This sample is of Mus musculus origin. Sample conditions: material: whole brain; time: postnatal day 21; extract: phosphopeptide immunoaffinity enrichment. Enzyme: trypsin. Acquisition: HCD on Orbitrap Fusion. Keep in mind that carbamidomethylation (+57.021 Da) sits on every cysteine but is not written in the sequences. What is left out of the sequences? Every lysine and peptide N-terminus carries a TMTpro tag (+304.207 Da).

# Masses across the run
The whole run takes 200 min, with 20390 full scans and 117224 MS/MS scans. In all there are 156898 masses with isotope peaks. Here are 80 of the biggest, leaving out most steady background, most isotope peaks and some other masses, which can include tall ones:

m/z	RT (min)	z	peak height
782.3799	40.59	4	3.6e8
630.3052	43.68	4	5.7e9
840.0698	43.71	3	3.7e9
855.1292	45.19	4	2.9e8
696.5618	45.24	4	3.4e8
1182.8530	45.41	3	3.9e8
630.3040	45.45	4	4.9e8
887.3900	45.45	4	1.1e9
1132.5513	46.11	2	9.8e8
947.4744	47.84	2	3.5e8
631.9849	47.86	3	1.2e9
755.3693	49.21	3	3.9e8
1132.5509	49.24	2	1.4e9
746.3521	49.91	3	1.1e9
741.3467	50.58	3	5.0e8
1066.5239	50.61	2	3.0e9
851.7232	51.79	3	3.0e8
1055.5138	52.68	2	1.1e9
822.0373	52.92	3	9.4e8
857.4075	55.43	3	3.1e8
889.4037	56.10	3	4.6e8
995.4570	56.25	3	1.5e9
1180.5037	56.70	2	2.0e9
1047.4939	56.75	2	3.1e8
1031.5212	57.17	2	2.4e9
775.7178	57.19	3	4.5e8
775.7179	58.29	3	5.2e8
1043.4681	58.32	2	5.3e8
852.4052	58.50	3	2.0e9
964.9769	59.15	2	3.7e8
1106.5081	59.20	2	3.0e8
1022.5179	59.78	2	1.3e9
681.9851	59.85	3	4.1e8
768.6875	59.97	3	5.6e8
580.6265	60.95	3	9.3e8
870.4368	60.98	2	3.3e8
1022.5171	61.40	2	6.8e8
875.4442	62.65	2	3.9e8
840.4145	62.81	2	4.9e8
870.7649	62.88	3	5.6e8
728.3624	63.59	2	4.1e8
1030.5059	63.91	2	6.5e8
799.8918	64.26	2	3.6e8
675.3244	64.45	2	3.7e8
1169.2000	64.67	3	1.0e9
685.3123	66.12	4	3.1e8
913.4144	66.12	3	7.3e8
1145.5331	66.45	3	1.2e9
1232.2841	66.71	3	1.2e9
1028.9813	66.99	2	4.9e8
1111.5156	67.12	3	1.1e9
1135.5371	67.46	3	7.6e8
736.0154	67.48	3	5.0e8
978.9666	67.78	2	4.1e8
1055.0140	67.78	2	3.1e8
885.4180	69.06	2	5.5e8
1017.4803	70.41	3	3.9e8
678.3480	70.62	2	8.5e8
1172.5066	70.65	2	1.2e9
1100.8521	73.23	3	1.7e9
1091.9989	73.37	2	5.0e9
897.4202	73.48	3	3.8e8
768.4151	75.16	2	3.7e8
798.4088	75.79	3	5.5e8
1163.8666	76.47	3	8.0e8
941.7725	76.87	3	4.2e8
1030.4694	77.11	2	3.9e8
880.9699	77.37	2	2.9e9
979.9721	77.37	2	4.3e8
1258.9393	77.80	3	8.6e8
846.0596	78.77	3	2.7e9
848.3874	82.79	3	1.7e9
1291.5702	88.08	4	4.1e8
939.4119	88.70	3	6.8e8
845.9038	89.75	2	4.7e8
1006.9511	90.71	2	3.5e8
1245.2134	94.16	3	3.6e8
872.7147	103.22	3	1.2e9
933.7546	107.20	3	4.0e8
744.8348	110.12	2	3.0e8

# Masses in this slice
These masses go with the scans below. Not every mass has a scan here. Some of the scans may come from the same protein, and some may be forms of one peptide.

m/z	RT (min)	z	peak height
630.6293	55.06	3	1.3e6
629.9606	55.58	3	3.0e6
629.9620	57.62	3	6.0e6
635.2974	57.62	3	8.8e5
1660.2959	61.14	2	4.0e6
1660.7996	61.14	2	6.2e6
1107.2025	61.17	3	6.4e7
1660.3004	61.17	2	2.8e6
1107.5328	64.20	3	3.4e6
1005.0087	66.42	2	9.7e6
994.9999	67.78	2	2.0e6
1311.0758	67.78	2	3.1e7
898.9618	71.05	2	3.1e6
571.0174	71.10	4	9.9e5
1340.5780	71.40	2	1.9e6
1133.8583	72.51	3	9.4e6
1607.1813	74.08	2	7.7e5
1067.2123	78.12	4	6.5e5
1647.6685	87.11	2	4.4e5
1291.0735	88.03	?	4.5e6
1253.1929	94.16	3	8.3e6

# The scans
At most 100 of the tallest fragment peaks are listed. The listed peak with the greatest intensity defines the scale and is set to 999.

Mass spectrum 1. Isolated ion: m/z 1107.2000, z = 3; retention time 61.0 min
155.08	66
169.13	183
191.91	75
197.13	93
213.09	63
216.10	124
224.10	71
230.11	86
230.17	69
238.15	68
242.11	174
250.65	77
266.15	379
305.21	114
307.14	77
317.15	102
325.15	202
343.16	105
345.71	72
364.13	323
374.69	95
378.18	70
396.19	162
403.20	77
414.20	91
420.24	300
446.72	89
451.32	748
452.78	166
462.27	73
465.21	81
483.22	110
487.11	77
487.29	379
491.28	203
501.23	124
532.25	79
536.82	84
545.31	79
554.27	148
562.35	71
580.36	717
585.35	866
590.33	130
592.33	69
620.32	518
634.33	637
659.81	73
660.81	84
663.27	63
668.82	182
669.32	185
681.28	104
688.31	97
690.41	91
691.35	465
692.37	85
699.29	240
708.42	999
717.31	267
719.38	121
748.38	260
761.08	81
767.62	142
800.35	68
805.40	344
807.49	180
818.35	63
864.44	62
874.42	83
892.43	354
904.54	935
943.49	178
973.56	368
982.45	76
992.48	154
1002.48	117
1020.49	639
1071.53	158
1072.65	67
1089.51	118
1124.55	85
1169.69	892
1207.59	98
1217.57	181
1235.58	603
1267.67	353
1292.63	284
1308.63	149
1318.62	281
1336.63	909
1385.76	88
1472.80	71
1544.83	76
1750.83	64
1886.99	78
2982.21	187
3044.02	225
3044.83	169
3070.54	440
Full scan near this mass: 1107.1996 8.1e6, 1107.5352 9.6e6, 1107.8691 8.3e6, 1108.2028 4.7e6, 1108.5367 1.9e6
Proposed sequence: DAEAGGSQSQTPGSTASSEPVS[Phospho]PVQEK (0.99)
Protein: Rho GTPase-activating protein 32 (Arhgap32, Q811P8)
What each peak is:
* 451.32 = y1
* 580.36 = y2
* 708.42 = y3
* 807.49 = y4
* 904.54 = y5
* 452.78 = y5(2+)
* 1071.53 = y6
* 1267.67 = y8
* 634.33 = y8(2+)
* 992.48 = y16(2+)
* 420.24 = b1
* 491.28 = b2
* 620.32 = b3
* 748.38 = b5
* 805.40 = b6
* 892.43 = b7
* 1020.49 = b8
* 1235.58 = b10
* 1336.63 = b11
* 562.35 = y2-H2O
* 690.41 = y3-H2O
* 345.71 = y3-H2O(2+)
* 973.56 = y6-H3PO4
* 487.29 = y6-H3PO4(2+)
* 536.82 = y7-H3PO4(2+)
* 1169.69 = y8-H3PO4
* 585.35 = y8-H3PO4(2+)
* 1385.76 = y10-H3PO4
* 1472.80 = y11-H3PO4
* 943.49 = y16-H3PO4(2+)
* 874.42 = b7-H2O
* 1002.48 = b8-H2O
* 1089.51 = b9-H2O
* 1217.57 = b10-H2O
* 1318.62 = b11-H2O
* 592.33 = a3
* 864.44 = a7
* 1207.59 = a10
* 1308.63 = a11
* 155.08 = internal PG
* 169.13 = internal PV-CO
* 197.13 = internal PV
* 216.10 = internal SQ
* 224.10 = internal PGS-H2O
* 230.11 = internal QT
* 242.11 = internal PGS
* 317.15 = internal SQT
* 343.16 = internal TPGS
* 364.13 = internal PVS[Phospho]
* 414.20 = internal SQTP
* 501.23 = internal PGSTAS
* 688.31 = internal PVS[Phospho]PVQ
* 305.21 = cleaved tag

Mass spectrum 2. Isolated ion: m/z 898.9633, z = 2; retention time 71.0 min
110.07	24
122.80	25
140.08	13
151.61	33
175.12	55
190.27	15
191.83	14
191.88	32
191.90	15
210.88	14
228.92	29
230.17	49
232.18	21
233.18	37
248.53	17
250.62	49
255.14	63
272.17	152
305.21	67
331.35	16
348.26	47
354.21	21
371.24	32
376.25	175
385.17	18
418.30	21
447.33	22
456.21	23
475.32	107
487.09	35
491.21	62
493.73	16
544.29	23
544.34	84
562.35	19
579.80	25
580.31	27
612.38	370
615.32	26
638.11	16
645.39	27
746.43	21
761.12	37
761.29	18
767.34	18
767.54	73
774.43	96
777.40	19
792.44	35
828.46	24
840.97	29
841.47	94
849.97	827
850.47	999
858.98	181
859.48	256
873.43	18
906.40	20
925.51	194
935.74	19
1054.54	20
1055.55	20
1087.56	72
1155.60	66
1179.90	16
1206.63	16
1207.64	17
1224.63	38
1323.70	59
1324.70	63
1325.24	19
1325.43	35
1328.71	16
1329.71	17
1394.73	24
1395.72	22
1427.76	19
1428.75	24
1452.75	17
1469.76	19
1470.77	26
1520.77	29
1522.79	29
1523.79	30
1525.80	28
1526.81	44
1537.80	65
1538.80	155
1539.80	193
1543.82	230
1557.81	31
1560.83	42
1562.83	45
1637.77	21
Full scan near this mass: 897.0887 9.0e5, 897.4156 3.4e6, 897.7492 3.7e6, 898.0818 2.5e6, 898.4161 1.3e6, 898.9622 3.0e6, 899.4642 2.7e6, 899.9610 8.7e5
Proposed sequence: AVS[Phospho]TEPTDAAVVPR (0.90); else AVST[Phospho]EPTDAAVVPR (0.10)
The fragments leave the site open.
Protein: SPARC-like protein 1 (Sparcl1, P70663)
What each peak is (first sequence):
* 175.12 = y1
* 272.17 = y2
* 371.24 = y3
* 612.38 = y6
* 828.46 = y8
* 925.51 = y9
* 1054.54 = y10
* 1155.60 = y11
* 376.25 = b1
* 475.32 = b2
* 255.14 = y2-NH3
* 354.21 = y3-NH3
* 1224.63 = y12-H3PO4
* 1323.70 = y13-H3PO4
* 544.34 = b3-H3PO4
* 645.39 = b4-H3PO4
* 774.43 = b5-H3PO4
* 1087.56 = b8-H3PO4
* 1328.71 = b11-H3PO4
* 1427.76 = b12-H3PO4
* 348.26 = a1
* 447.33 = a2
* 849.97 = precursor-H3PO4(2+)
* 385.17 = internal PTDA
* 456.21 = internal PTDAA
* 305.21 = cleaved tag
* 850.47 = precursor-H3PO4(2+)+i
* 1055.55 = y10+i
* 1324.70 = y13-H3PO4+i
* 1329.71 = b11-H3PO4+i

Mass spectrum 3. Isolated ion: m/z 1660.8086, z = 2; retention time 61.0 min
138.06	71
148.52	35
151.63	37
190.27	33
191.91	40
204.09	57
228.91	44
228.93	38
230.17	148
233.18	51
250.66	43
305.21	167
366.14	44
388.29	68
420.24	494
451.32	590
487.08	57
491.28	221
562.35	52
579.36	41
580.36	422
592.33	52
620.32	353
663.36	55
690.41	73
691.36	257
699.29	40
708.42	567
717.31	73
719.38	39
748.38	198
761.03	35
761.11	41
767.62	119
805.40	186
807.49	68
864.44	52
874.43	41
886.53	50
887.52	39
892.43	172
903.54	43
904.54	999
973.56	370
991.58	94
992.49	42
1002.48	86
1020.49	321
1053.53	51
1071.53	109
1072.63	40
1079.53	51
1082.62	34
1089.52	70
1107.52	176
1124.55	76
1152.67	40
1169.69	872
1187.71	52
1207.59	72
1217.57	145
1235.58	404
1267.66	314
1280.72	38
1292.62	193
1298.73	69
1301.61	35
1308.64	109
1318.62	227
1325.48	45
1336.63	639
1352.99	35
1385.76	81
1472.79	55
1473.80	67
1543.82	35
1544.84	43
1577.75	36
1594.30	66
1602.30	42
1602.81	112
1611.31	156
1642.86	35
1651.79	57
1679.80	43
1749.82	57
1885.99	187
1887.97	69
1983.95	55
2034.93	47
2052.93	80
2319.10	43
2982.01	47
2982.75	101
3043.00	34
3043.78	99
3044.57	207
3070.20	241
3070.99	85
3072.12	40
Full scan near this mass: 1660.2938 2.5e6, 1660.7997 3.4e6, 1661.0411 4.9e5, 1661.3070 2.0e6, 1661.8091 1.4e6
Proposed sequence: DAEAGGSQSQTPGSTASSEPVS[Phospho]PVQEK as its M+1 isotope (0.99)
Protein: Rho GTPase-activating protein 32 (Arhgap32, Q811P8)
What each peak is:
* 451.32 = y1
* 580.36 = y2
* 708.42 = y3
* 807.49 = y4
* 904.54 = y5
* 1071.53 = y6
* 1267.66 = y8
* 1983.95 = y16
* 992.49 = y16(2+)
* 420.24 = b1
* 491.28 = b2
* 620.32 = b3
* 691.36 = b4
* 748.38 = b5
* 805.40 = b6
* 892.43 = b7
* 1020.49 = b8
* 1107.52 = b9
* 1235.58 = b10
* 1336.63 = b11
* 1577.75 = b14
* 1749.82 = b16
* 2052.93 = b19
* 562.35 = y2-H2O
* 690.41 = y3-H2O
* 886.53 = y5-H2O
* 887.52 = y5-NH3
* 973.56 = y6-H3PO4
* 1053.53 = y6-H2O
* 1072.63 = y7-H3PO4
* 1169.69 = y8-H3PO4
* 1298.73 = y9-H3PO4
* 1385.76 = y10-H3PO4
* 1472.79 = y11-H3PO4
* 1543.82 = y12-H3PO4
* 1885.99 = y16-H3PO4
* 874.43 = b7-H2O
* 1002.48 = b8-H2O
* 1089.52 = b9-H2O
* 1217.57 = b10-H2O
* 1318.62 = b11-H2O
* 2034.93 = b19-H2O
* 592.33 = a3
* 663.36 = a4
* 864.44 = a7
* 1079.53 = a9
* 1207.59 = a10
* 1308.64 = a11
* 1611.31 = precursor-H3PO4(2+)
* 1651.79 = precursor-NH3(2+)
* 305.21 = cleaved tag
* 1473.80 = y11-H3PO4+i

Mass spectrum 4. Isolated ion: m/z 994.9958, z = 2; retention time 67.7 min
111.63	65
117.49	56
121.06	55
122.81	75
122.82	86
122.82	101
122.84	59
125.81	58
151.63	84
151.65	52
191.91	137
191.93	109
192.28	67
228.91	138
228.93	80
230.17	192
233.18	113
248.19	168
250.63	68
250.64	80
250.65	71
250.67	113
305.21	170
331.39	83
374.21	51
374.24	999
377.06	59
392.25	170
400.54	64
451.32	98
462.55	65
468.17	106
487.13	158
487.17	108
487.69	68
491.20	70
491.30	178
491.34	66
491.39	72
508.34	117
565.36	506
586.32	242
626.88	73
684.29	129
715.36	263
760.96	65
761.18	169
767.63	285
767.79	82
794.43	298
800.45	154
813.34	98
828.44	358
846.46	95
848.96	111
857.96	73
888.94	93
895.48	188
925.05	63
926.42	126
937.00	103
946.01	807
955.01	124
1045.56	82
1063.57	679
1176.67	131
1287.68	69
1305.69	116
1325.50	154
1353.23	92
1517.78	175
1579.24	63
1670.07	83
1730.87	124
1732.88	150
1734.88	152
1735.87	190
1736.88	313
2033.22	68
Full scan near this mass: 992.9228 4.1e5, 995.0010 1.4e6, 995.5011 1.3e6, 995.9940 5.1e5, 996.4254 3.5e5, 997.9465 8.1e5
Proposed sequence: S[Phospho]PDELPATGGDGGK (0.99)
Protein: Protein diaphanous homolog 1 (Diaph1, O08808)
What each peak is:
* 451.32 = y1
* 508.34 = y2
* 565.36 = y3
* 794.43 = y6
* 895.48 = y7
* 1063.57 = y9
* 1176.67 = y10
* 1305.69 = y11
* 1517.78 = y13
* 684.29 = b3
* 813.34 = b4
* 926.42 = b5
* 1045.56 = y9-H2O
* 1287.68 = y11-H2O
* 586.32 = b3-H3PO4
* 715.36 = b4-H3PO4
* 828.44 = b5-H3PO4
* 946.01 = precursor-H3PO4(2+)
* 305.21 = cleaved tag

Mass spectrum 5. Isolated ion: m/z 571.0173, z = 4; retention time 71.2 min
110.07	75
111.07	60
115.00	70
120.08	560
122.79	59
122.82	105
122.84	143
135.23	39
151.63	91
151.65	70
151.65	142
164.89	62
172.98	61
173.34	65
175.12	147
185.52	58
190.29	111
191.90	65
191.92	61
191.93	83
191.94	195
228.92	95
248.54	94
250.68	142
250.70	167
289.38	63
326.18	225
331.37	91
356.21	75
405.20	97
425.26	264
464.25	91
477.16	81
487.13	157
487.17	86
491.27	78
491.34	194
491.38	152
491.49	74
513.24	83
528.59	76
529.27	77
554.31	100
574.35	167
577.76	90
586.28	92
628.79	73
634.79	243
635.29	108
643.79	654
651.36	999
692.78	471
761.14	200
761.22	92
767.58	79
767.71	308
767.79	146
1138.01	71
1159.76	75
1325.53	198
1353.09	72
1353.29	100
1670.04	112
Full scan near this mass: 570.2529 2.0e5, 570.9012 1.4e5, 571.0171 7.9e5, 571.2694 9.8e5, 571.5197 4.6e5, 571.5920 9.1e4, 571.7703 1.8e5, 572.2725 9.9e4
Proposed sequence: S[Phospho]SIHSEEDDFVPELHR (0.60); else SS[Phospho]IHSEEDDFVPELHR (0.40)
The fragments leave the site open.
Protein: Rho GTPase-activating protein 32 (Arhgap32, Q811P8)
What each peak is (first sequence):
* 175.12 = y1
* 425.26 = y3
* 554.31 = y4
* 651.36 = y5
* 326.18 = y5(2+)
* 405.20 = b4(2+)
* 513.24 = b6(2+)
* 577.76 = b7(2+)
* 692.78 = b9(2+)
* 574.35 = b3-H3PO4
* 356.21 = b4-H3PO4(2+)
* 464.25 = b6-H3PO4(2+)
* 586.28 = b8-H3PO4(2+)
* 643.79 = b9-H3PO4(2+)
* 110.07 = imm H
* 120.08 = imm F

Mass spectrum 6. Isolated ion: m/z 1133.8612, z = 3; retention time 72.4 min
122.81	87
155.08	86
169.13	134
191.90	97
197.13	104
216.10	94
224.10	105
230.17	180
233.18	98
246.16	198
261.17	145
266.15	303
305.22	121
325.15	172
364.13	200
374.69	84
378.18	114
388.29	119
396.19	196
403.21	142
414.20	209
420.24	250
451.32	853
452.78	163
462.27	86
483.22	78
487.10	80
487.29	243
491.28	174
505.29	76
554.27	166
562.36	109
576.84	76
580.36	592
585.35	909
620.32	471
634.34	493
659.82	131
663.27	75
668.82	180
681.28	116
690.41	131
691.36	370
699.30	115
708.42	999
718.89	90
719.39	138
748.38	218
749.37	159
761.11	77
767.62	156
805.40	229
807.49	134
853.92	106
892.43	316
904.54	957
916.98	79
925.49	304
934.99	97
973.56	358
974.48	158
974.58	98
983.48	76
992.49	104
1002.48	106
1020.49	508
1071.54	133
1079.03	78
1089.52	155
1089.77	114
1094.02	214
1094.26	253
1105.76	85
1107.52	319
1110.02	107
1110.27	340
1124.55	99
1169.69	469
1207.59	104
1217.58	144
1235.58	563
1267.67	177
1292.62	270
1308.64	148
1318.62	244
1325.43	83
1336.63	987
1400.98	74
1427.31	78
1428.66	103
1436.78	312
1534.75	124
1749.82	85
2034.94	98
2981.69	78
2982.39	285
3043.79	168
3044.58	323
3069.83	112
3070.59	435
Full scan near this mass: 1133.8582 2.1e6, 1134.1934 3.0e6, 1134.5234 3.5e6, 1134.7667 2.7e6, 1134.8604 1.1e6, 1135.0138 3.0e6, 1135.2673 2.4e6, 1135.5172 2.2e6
Proposed sequence: DAEAGGSQSQTPGSTAS[Phospho]SEPVS[Phospho]PVQEK (0.45); else DAEAGGSQSQTPGSTASS[Phospho]EPVS[Phospho]PVQEK (0.40); else DAEAGGSQSQTPGS[Phospho]TASSEPVS[Phospho]PVQEK (0.10); else DAEAGGSQSQTPGST[Phospho]ASSEPVS[Phospho]PVQEK (0.05)
The fragments leave the site open.
Protein: Rho GTPase-activating protein 32 (Arhgap32, Q811P8)
What each peak is (first sequence):
* 451.32 = y1
* 580.36 = y2
* 708.42 = y3
* 807.49 = y4
* 904.54 = y5
* 452.78 = y5(2+)
* 1071.54 = y6
* 1267.67 = y8
* 634.34 = y8(2+)
* 420.24 = b1
* 491.28 = b2
* 620.32 = b3
* 691.36 = b4
* 748.38 = b5
* 805.40 = b6
* 892.43 = b7
* 1020.49 = b8
* 1107.52 = b9
* 1235.58 = b10
* 1336.63 = b11
* 1749.82 = b16
* 562.36 = y2-H2O
* 690.41 = y3-H2O
* 973.56 = y6-H3PO4
* 487.29 = y6-H3PO4(2+)
* 1169.69 = y8-H3PO4
* 585.35 = y8-H3PO4(2+)
* 983.48 = y16-H3PO4(2+)
* 1002.48 = b8-H2O
* 1089.52 = b9-H2O
* 1217.58 = b10-H2O
* 1318.62 = b11-H2O
* 992.49 = a8
* 1207.59 = a10
* 1308.64 = a11
* 155.08 = internal PG
* 169.13 = internal PV-CO
* 197.13 = internal PV
* 216.10 = internal SQ
* 364.13 = internal PVS[Phospho]
* 414.20 = internal SQTP
* 305.22 = cleaved tag

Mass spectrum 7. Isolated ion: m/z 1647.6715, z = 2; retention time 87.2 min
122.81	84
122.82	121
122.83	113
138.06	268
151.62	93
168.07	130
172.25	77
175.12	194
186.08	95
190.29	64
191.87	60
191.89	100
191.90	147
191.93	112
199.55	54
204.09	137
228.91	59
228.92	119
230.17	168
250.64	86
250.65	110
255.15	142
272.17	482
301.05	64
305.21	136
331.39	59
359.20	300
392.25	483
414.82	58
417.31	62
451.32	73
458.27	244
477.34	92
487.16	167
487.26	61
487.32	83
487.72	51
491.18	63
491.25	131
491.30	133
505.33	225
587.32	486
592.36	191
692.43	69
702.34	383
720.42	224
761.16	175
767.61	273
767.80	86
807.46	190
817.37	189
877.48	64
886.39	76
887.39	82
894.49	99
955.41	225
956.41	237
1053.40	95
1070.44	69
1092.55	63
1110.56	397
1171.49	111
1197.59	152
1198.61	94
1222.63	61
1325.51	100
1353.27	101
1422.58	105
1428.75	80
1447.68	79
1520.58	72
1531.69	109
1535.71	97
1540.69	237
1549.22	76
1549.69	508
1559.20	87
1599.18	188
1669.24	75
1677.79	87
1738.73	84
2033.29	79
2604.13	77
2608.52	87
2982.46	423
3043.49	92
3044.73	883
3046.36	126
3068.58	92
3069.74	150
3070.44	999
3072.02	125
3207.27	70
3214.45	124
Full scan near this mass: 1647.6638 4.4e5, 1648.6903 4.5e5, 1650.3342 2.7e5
Proposed sequence: SISQSSTDSYSSAASYTDS[Phospho]S[Phospho]DDEVSPR as its M+1 isotope (0.70); else SISQSSTDSYSS[Phospho]AASYTDSS[Phospho]DDEVSPR as its M+1 isotope (0.05); else SISQSSTDSYSSAAS[Phospho]YTDSS[Phospho]DDEVSPR as its M+1 isotope (0.05)
The fragments leave the site open.
Protein: S-adenosylhomocysteine hydrolase-like protein 1 (Ahcyl1, Q80SW1)
What each peak is (first sequence):
* 175.12 = y1
* 272.17 = y2
* 359.20 = y3
* 458.27 = y4
* 587.32 = y5
* 702.34 = y6
* 817.37 = y7
* 392.25 = b1
* 505.33 = b2
* 592.36 = b3
* 720.42 = b4
* 807.46 = b5
* 894.49 = b6
* 1110.56 = b8
* 1197.59 = b9
* 1447.68 = b11
* 255.15 = y2-NH3
* 886.39 = y8-H3PO4
* 487.32 = b2-H2O
* 1092.55 = b8-H2O
* 477.34 = a2
* 692.43 = a4
* 305.21 = cleaved tag
* 887.39 = y8-H3PO4+i

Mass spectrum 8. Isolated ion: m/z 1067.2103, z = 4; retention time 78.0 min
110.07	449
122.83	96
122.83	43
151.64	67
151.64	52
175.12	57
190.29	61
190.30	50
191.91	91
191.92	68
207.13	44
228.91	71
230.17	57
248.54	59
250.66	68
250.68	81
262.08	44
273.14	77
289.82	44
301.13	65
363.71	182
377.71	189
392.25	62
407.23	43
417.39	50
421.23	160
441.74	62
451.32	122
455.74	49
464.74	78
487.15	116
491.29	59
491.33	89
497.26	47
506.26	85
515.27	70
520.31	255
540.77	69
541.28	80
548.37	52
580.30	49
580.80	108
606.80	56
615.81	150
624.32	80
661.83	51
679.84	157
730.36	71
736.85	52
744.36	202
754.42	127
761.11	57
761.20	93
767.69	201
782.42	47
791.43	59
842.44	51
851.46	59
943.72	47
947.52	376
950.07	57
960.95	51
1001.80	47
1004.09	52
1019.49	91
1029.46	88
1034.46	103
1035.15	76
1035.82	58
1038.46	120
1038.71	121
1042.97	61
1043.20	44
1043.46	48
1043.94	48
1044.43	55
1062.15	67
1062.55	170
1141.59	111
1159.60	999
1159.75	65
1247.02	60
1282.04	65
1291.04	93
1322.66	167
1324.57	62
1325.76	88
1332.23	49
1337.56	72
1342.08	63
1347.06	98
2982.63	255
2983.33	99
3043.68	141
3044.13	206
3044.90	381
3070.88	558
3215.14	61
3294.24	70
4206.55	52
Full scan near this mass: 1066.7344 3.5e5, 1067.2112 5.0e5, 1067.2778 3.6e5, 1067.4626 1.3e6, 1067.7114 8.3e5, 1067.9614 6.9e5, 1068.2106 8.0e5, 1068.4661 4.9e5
Proposed sequence: no confident match

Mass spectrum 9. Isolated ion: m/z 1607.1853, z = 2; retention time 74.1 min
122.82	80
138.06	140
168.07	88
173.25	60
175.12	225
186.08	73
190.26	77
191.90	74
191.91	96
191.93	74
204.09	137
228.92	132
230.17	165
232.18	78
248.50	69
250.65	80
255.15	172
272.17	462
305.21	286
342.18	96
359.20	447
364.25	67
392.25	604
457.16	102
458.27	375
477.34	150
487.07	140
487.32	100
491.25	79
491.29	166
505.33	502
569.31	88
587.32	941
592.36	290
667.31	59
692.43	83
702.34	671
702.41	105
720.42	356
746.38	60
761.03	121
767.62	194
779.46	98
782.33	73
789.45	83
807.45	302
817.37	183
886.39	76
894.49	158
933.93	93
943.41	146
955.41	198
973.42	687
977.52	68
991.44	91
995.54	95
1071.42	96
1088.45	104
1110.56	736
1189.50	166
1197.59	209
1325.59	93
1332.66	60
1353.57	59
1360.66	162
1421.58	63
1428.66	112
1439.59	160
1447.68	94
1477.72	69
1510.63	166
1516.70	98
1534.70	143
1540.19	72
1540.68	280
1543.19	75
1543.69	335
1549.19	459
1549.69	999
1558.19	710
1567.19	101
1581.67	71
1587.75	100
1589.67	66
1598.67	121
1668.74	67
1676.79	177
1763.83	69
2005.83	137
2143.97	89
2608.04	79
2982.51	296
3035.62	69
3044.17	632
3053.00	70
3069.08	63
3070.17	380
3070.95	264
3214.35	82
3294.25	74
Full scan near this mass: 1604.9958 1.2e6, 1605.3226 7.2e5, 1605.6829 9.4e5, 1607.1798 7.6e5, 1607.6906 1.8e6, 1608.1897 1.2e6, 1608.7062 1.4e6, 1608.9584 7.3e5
Proposed sequence: SISQSSTDSYSSAASYTDSS[Phospho]DDEVSPR (0.90); else SISQSSTDSYSSAASYTDS[Phospho]SDDEVSPR (0.05)
The fragments leave the site open.
Protein: S-adenosylhomocysteine hydrolase-like protein 1 (Ahcyl1, Q80SW1)
What each peak is (first sequence):
* 175.12 = y1
* 272.17 = y2
* 359.20 = y3
* 458.27 = y4
* 587.32 = y5
* 702.34 = y6
* 817.37 = y7
* 392.25 = b1
* 505.33 = b2
* 592.36 = b3
* 720.42 = b4
* 807.45 = b5
* 894.49 = b6
* 1110.56 = b8
* 1197.59 = b9
* 1360.66 = b10
* 1447.68 = b11
* 1676.79 = b14
* 1763.83 = b15
* 255.15 = y2-NH3
* 342.18 = y3-NH3
* 569.31 = y5-H2O
* 886.39 = y8-H3PO4
* 973.42 = y9-H3PO4
* 1088.45 = y10-H3PO4
* 1189.50 = y11-H3PO4
* 1439.59 = y13-H3PO4
* 1510.63 = y14-H3PO4
* 1581.67 = y15-H3PO4
* 2005.83 = y19-H3PO4
* 487.32 = b2-H2O
* 702.41 = b4-H2O
* 789.45 = b5-H2O
* 977.52 = b7-H2O
* 1516.70 = b12-H2O
* 1587.75 = b13-H2O
* 364.25 = a1
* 477.34 = a2
* 692.43 = a4
* 779.46 = a5
* 1332.66 = a10
* 1558.19 = precursor-H3PO4(2+)
* 1598.67 = precursor-NH3(2+)
* 305.21 = cleaved tag

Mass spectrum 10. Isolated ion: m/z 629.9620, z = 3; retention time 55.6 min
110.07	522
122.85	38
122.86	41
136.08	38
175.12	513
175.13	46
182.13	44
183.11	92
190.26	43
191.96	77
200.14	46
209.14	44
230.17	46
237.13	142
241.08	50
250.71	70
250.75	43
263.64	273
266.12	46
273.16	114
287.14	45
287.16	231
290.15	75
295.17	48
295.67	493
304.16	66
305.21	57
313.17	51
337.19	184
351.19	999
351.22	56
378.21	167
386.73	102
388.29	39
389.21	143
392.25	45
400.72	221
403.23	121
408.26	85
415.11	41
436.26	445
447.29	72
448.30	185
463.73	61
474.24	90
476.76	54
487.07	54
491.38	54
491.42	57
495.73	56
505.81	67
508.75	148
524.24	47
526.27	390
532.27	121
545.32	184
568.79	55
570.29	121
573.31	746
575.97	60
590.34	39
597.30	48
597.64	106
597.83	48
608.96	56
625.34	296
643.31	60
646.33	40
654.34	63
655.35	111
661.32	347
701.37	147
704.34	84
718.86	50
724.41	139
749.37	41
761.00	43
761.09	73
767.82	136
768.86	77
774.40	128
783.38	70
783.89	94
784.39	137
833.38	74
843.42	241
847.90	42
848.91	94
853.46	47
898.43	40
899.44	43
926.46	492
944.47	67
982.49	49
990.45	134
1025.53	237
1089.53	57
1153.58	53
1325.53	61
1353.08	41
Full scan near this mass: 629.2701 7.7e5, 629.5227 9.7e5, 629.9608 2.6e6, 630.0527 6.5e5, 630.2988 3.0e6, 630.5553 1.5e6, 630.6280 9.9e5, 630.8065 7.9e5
Proposed sequence: MHQVM[Oxidation]S[Phospho]IEEVER (0.99)
Protein: Charged multivesicular body protein 6 (Chmp6, P0C0A3)
What each peak is:
* 175.12 = y1
* 304.16 = y2
* 403.23 = y3
* 532.27 = y4
* 661.32 = y5
* 774.40 = y6
* 436.26 = b1
* 573.31 = b2
* 287.16 = b2(2+)
* 701.37 = b3
* 351.19 = b3(2+)
* 400.72 = b4(2+)
* 474.24 = b5(2+)
* 287.14 = y2-NH3
* 643.31 = y5-H2O
* 843.42 = y7-H3PO4
* 990.45 = y8-H3PO4
* 495.73 = y8-H3PO4(2+)
* 1089.53 = y9-H3PO4
* 508.75 = b6-H3PO4(2+)
* 408.26 = a1
* 545.32 = a2
* 597.30 = precursor-H3PO4(3+)
* 266.12 = internal HQ
* 110.07 = imm H
* 305.21 = cleaved tag

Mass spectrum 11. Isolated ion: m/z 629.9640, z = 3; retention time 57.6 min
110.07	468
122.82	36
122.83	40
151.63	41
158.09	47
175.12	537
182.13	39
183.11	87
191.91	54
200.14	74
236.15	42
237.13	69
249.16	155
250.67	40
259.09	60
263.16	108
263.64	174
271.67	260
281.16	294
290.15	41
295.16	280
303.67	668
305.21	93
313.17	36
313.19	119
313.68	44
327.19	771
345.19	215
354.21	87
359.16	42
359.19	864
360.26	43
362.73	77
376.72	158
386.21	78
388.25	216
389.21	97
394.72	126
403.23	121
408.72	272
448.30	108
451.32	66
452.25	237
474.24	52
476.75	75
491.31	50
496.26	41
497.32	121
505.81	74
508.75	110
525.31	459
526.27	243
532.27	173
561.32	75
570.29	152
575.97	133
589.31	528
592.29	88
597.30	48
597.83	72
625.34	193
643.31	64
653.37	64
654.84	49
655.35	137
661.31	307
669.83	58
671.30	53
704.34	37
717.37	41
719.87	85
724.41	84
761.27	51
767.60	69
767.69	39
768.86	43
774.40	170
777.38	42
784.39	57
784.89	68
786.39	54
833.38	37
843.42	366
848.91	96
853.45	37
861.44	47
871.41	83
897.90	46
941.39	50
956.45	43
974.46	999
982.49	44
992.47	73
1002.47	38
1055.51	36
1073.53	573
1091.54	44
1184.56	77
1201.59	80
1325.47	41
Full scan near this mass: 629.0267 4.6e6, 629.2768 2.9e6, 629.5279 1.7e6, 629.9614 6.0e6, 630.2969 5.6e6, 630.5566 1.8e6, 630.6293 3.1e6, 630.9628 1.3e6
Same precursor as scan 10, but 2 min later. A modification may sit on another residue here, which would move the fragments between the two sites. Shared peaks include scan 10's b5(2+), y1, y3, y4, y5 and y6.
Proposed sequence: M[Oxidation]HQVMS[Phospho]IEEVER (0.99)
Protein: Charged multivesicular body protein 6 (Chmp6, P0C0A3)
What each peak is:
* 175.12 = y1
* 403.23 = y3
* 532.27 = y4
* 661.31 = y5
* 774.40 = y6
* 941.39 = y7
* 452.25 = b1
* 589.31 = b2
* 295.16 = b2(2+)
* 717.37 = b3
* 359.19 = b3(2+)
* 408.72 = b4(2+)
* 474.24 = b5(2+)
* 158.09 = y1-NH3
* 643.31 = y5-H2O
* 843.42 = y7-H3PO4
* 974.46 = y8-H3PO4
* 1073.53 = y9-H3PO4
* 1201.59 = y10-H3PO4
* 669.83 = y11-H3PO4(2+)
* 525.31 = b2-CH4SO
* 653.37 = b3-CH4SO
* 508.75 = b6-H3PO4(2+)
* 561.32 = a2
* 597.30 = precursor-H3PO4(3+)
* 259.09 = internal EE
* 110.07 = imm H
* 305.21 = cleaved tag

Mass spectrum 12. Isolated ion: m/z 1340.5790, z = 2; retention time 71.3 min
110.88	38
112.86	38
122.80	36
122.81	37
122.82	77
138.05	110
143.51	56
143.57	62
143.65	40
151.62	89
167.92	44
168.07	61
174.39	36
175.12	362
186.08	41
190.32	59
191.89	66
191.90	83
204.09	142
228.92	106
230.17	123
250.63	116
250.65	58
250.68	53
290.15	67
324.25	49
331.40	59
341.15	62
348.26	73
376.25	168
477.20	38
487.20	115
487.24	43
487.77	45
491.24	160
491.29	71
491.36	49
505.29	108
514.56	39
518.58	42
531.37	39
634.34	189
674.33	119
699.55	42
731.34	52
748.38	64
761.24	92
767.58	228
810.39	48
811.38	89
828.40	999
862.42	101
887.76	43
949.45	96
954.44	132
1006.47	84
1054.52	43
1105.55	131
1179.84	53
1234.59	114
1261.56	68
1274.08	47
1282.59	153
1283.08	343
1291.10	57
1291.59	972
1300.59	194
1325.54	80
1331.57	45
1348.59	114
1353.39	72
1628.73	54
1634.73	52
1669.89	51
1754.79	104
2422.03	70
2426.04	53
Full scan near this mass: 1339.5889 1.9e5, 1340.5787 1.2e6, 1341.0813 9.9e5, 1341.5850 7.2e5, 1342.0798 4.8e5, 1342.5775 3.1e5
Proposed sequence: AEENNSGVESSGYGS[Phospho]PGPTWDR (0.99)
Protein: ATP-dependent RNA helicase A (Dhx9, O70133)
What each peak is:
* 175.12 = y1
* 290.15 = y2
* 674.33 = y5
* 731.34 = y6
* 828.40 = y7
* 376.25 = b1
* 505.29 = b2
* 634.34 = b3
* 748.38 = b4
* 862.42 = b5
* 949.45 = b6
* 1006.47 = b7
* 1105.55 = b8
* 1234.59 = b9
* 1628.73 = b13
* 810.39 = y7-H2O
* 811.38 = y7-NH3
* 954.44 = y9-H3PO4
* 1261.56 = y12-H3PO4
* 1348.59 = y13-H3PO4
* 1754.79 = b15-H3PO4
* 348.26 = a1
* 1291.59 = precursor-H3PO4(2+)
* 1331.57 = precursor-H2O(2+)

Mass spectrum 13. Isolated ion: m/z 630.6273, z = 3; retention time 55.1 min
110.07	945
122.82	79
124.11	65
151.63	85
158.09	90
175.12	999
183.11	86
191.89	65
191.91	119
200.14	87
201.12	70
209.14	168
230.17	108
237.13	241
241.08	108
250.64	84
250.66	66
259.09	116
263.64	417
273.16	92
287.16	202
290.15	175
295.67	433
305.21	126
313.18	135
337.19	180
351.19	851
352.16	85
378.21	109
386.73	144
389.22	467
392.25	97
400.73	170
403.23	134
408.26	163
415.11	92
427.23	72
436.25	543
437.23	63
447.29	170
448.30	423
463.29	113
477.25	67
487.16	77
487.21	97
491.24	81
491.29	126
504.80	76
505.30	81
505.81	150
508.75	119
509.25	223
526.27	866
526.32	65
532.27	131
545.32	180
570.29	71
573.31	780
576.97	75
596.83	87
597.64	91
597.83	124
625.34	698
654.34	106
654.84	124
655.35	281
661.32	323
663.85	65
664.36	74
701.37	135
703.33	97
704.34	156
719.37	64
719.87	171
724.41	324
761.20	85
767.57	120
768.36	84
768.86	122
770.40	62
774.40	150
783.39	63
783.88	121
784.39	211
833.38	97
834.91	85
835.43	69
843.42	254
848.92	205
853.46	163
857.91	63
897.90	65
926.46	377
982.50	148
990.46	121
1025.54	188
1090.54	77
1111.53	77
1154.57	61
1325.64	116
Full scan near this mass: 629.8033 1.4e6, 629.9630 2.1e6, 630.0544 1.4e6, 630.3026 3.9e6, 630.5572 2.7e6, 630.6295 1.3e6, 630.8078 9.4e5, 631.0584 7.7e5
Proposed sequence: MHQVM[Oxidation]S[Phospho]IEEVER as its M+2 isotope (0.99)
Protein: Charged multivesicular body protein 6 (Chmp6, P0C0A3)
What each peak is:
* 175.12 = y1
* 403.23 = y3
* 532.27 = y4
* 661.32 = y5
* 774.40 = y6
* 436.25 = b1
* 573.31 = b2
* 287.16 = b2(2+)
* 701.37 = b3
* 351.19 = b3(2+)
* 400.73 = b4(2+)
* 158.09 = y1-NH3
* 843.42 = y7-H3PO4
* 990.46 = y8-H3PO4
* 508.75 = b6-H3PO4(2+)
* 408.26 = a1
* 545.32 = a2
* 110.07 = imm H
* 305.21 = cleaved tag
* 509.25 = b6-H3PO4(2+)+i

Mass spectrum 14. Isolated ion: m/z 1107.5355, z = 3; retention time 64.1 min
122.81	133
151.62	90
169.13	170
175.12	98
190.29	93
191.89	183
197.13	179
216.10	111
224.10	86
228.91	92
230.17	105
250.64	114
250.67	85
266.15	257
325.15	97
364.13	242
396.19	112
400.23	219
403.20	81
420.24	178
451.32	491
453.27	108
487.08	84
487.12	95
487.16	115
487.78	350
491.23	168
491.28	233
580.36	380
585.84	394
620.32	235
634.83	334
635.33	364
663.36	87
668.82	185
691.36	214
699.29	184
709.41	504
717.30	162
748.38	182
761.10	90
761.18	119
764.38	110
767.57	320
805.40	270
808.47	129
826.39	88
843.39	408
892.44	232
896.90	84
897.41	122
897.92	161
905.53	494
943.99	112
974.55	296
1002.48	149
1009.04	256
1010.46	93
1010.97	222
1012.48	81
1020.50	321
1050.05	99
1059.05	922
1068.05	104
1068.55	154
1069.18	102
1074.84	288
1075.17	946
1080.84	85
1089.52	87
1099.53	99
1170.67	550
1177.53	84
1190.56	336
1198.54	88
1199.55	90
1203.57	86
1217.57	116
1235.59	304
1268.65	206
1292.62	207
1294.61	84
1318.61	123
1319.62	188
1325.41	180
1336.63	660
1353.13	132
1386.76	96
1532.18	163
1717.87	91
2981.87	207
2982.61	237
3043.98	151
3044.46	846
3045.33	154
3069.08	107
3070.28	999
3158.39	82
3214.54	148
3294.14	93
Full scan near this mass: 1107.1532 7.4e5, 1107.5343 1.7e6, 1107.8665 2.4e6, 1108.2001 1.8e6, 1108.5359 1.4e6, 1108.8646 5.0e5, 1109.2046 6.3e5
Compared with scan 1, this peptide measures about 1.01 Da heavier. The peaks in common include that scan's b5, b6, b7, b8, b10, b11, y1 and y2. Moved by the same mass, divided by the ion's charge: scan 1's y5(2+) to 453.27.
Proposed sequence: DAEAGGSQSQTPGS[Phospho]TASSEPVSPVQ[Deamidated]EK (0.90)
Protein: Rho GTPase-activating protein 32 (Arhgap32, Q811P8)
What each peak is:
* 451.32 = y1
* 580.36 = y2
* 709.41 = y3
* 808.47 = y4
* 905.53 = y5
* 453.27 = y5(2+)
* 420.24 = b1
* 491.28 = b2
* 620.32 = b3
* 691.36 = b4
* 748.38 = b5
* 805.40 = b6
* 892.44 = b7
* 1020.50 = b8
* 1235.59 = b10
* 1336.63 = b11
* 974.55 = y6-H2O
* 487.78 = y6-H2O(2+)
* 1170.67 = y8-H2O
* 585.84 = y8-H2O(2+)
* 943.99 = y16-H3PO4(2+)
* 1002.48 = b8-H2O
* 1089.52 = b9-H2O
* 1217.57 = b10-H2O
* 1318.61 = b11-H2O
* 663.36 = a4
* 1319.62 = b11-H2O+i

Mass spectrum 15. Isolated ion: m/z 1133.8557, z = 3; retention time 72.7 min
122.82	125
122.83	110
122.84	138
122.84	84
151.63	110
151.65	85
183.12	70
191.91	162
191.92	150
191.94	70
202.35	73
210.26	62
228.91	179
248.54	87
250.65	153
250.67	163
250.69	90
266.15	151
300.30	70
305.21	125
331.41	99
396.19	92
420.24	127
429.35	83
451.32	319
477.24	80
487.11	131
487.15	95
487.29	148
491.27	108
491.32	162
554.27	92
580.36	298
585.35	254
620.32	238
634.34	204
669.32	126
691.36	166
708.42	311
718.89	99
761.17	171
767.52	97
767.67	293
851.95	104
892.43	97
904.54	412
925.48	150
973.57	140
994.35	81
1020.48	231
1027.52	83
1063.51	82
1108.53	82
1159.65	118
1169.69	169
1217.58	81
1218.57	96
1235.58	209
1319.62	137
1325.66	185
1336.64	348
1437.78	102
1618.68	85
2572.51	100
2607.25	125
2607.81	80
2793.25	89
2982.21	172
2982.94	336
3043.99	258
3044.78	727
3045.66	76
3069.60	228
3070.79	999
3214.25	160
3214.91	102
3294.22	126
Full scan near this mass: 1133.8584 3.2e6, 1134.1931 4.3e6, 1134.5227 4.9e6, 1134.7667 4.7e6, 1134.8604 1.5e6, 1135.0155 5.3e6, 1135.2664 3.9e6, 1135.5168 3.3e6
Proposed sequence: DAEAGGSQSQTPGSTASS[Phospho]EPVS[Phospho]PVQEK (0.30); else DAEAGGSQSQTPGSTAS[Phospho]SEPVS[Phospho]PVQEK (0.30); else DAEAGGSQSQTPGS[Phospho]TASSEPVS[Phospho]PVQEK (0.25); else DAEAGGSQSQTPGST[Phospho]ASSEPVS[Phospho]PVQEK (0.15)
The fragments leave the site open.
Protein: Rho GTPase-activating protein 32 (Arhgap32, Q811P8)
What each peak is (first sequence):
* 451.32 = y1
* 580.36 = y2
* 708.42 = y3
* 904.54 = y5
* 634.34 = y8(2+)
* 420.24 = b1
* 491.27 = b2
* 620.32 = b3
* 691.36 = b4
* 892.43 = b7
* 1020.48 = b8
* 1235.58 = b10
* 1336.64 = b11
* 973.57 = y6-H3PO4
* 487.29 = y6-H3PO4(2+)
* 1169.69 = y8-H3PO4
* 585.35 = y8-H3PO4(2+)
* 1217.58 = b10-H2O
* 305.21 = cleaved tag

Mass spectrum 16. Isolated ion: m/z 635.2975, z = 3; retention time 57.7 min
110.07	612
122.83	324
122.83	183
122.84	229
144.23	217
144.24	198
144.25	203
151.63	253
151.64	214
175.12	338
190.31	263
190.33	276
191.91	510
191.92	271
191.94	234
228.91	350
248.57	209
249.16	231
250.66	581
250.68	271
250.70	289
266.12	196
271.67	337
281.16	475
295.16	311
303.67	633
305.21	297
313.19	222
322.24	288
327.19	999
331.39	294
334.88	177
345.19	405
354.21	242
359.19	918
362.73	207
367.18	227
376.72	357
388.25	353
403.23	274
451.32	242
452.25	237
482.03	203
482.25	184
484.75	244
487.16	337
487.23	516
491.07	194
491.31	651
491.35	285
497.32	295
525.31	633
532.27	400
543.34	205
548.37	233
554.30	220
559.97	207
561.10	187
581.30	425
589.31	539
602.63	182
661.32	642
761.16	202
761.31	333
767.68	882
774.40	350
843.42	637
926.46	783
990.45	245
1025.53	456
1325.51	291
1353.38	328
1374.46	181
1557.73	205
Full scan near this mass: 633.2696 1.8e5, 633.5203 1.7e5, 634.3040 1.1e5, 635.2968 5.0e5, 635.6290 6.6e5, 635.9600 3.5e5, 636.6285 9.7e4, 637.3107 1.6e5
Against scan 11, this peptide measures about 16.00 Da heavier. The peaks in common include scan 11's b2, b2(2+), b3(2+), y1, y3, y4, y5 and y6.
Proposed sequence: M[Oxidation]HQVM[Oxidation]S[Phospho]IEEVER (0.99)
Protein: Charged multivesicular body protein 6 (Chmp6, P0C0A3)
What each peak is:
* 175.12 = y1
* 403.23 = y3
* 532.27 = y4
* 661.32 = y5
* 774.40 = y6
* 452.25 = b1
* 589.31 = b2
* 295.16 = b2(2+)
* 359.19 = b3(2+)
* 843.42 = y7-H3PO4
* 990.45 = y8-H3PO4
* 525.31 = b2-CH4SO
* 110.07 = imm H
* 305.21 = cleaved tag

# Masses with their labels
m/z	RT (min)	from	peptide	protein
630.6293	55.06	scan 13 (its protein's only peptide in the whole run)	MHQVM[Oxidation]S[Phospho]IEEVER as its M+2 isotope	Chmp6 (rests on one peptide)
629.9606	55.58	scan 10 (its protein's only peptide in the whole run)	MHQVM[Oxidation]S[Phospho]IEEVER	Chmp6 (rests on one peptide)
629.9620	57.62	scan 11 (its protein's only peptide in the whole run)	M[Oxidation]HQVMS[Phospho]IEEVER	Chmp6 (rests on one peptide)
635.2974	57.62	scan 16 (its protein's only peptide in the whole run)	M[Oxidation]HQVM[Oxidation]S[Phospho]IEEVER	Chmp6 (rests on one peptide)
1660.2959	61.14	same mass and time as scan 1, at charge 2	DAEAGGSQSQTPGSTASSEPVS[Phospho]PVQEK	Arhgap32
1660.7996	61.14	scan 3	DAEAGGSQSQTPGSTASSEPVS[Phospho]PVQEK as its M+1 isotope	Arhgap32
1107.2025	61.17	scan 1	DAEAGGSQSQTPGSTASSEPVS[Phospho]PVQEK	Arhgap32
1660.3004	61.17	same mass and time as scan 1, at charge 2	DAEAGGSQSQTPGSTASSEPVS[Phospho]PVQEK	Arhgap32
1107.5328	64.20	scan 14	DAEAGGSQSQTPGS[Phospho]TASSEPVSPVQ[Deamidated]EK	Arhgap32
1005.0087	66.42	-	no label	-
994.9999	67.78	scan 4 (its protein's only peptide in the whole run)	S[Phospho]PDELPATGGDGGK	Diaph1 (rests on one peptide)
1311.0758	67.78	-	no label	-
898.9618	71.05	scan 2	AVS[Phospho]TEPTDAAVVPR (site uncertain)	Sparcl1
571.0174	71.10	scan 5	S[Phospho]SIHSEEDDFVPELHR (site uncertain)	Arhgap32
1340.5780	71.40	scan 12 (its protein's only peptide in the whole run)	AEENNSGVESSGYGS[Phospho]PGPTWDR	Dhx9 (rests on one peptide)
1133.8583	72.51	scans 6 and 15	DAEAGGSQSQTPGSTAS[Phospho]SEPVS[Phospho]PVQEK (site uncertain)	Arhgap32
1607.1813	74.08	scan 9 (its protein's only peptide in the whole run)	SISQSSTDSYSSAASYTDSS[Phospho]DDEVSPR (site uncertain)	Ahcyl1 (rests on one peptide)
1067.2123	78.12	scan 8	no label	-
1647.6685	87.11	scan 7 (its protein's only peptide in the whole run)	SISQSSTDSYSSAASYTDS[Phospho]S[Phospho]DDEVSPR as its M+1 isotope (site uncertain)	Ahcyl1 (rests on one peptide)
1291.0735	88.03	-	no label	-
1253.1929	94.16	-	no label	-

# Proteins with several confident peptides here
- Scans 1, 3, 5, 6, 14 and 15: 2 peptides of Rho GTPase-activating protein 32 (Arhgap32, Q811P8). These scans cover residues 43-58 and 835-861 of its 2089 residues.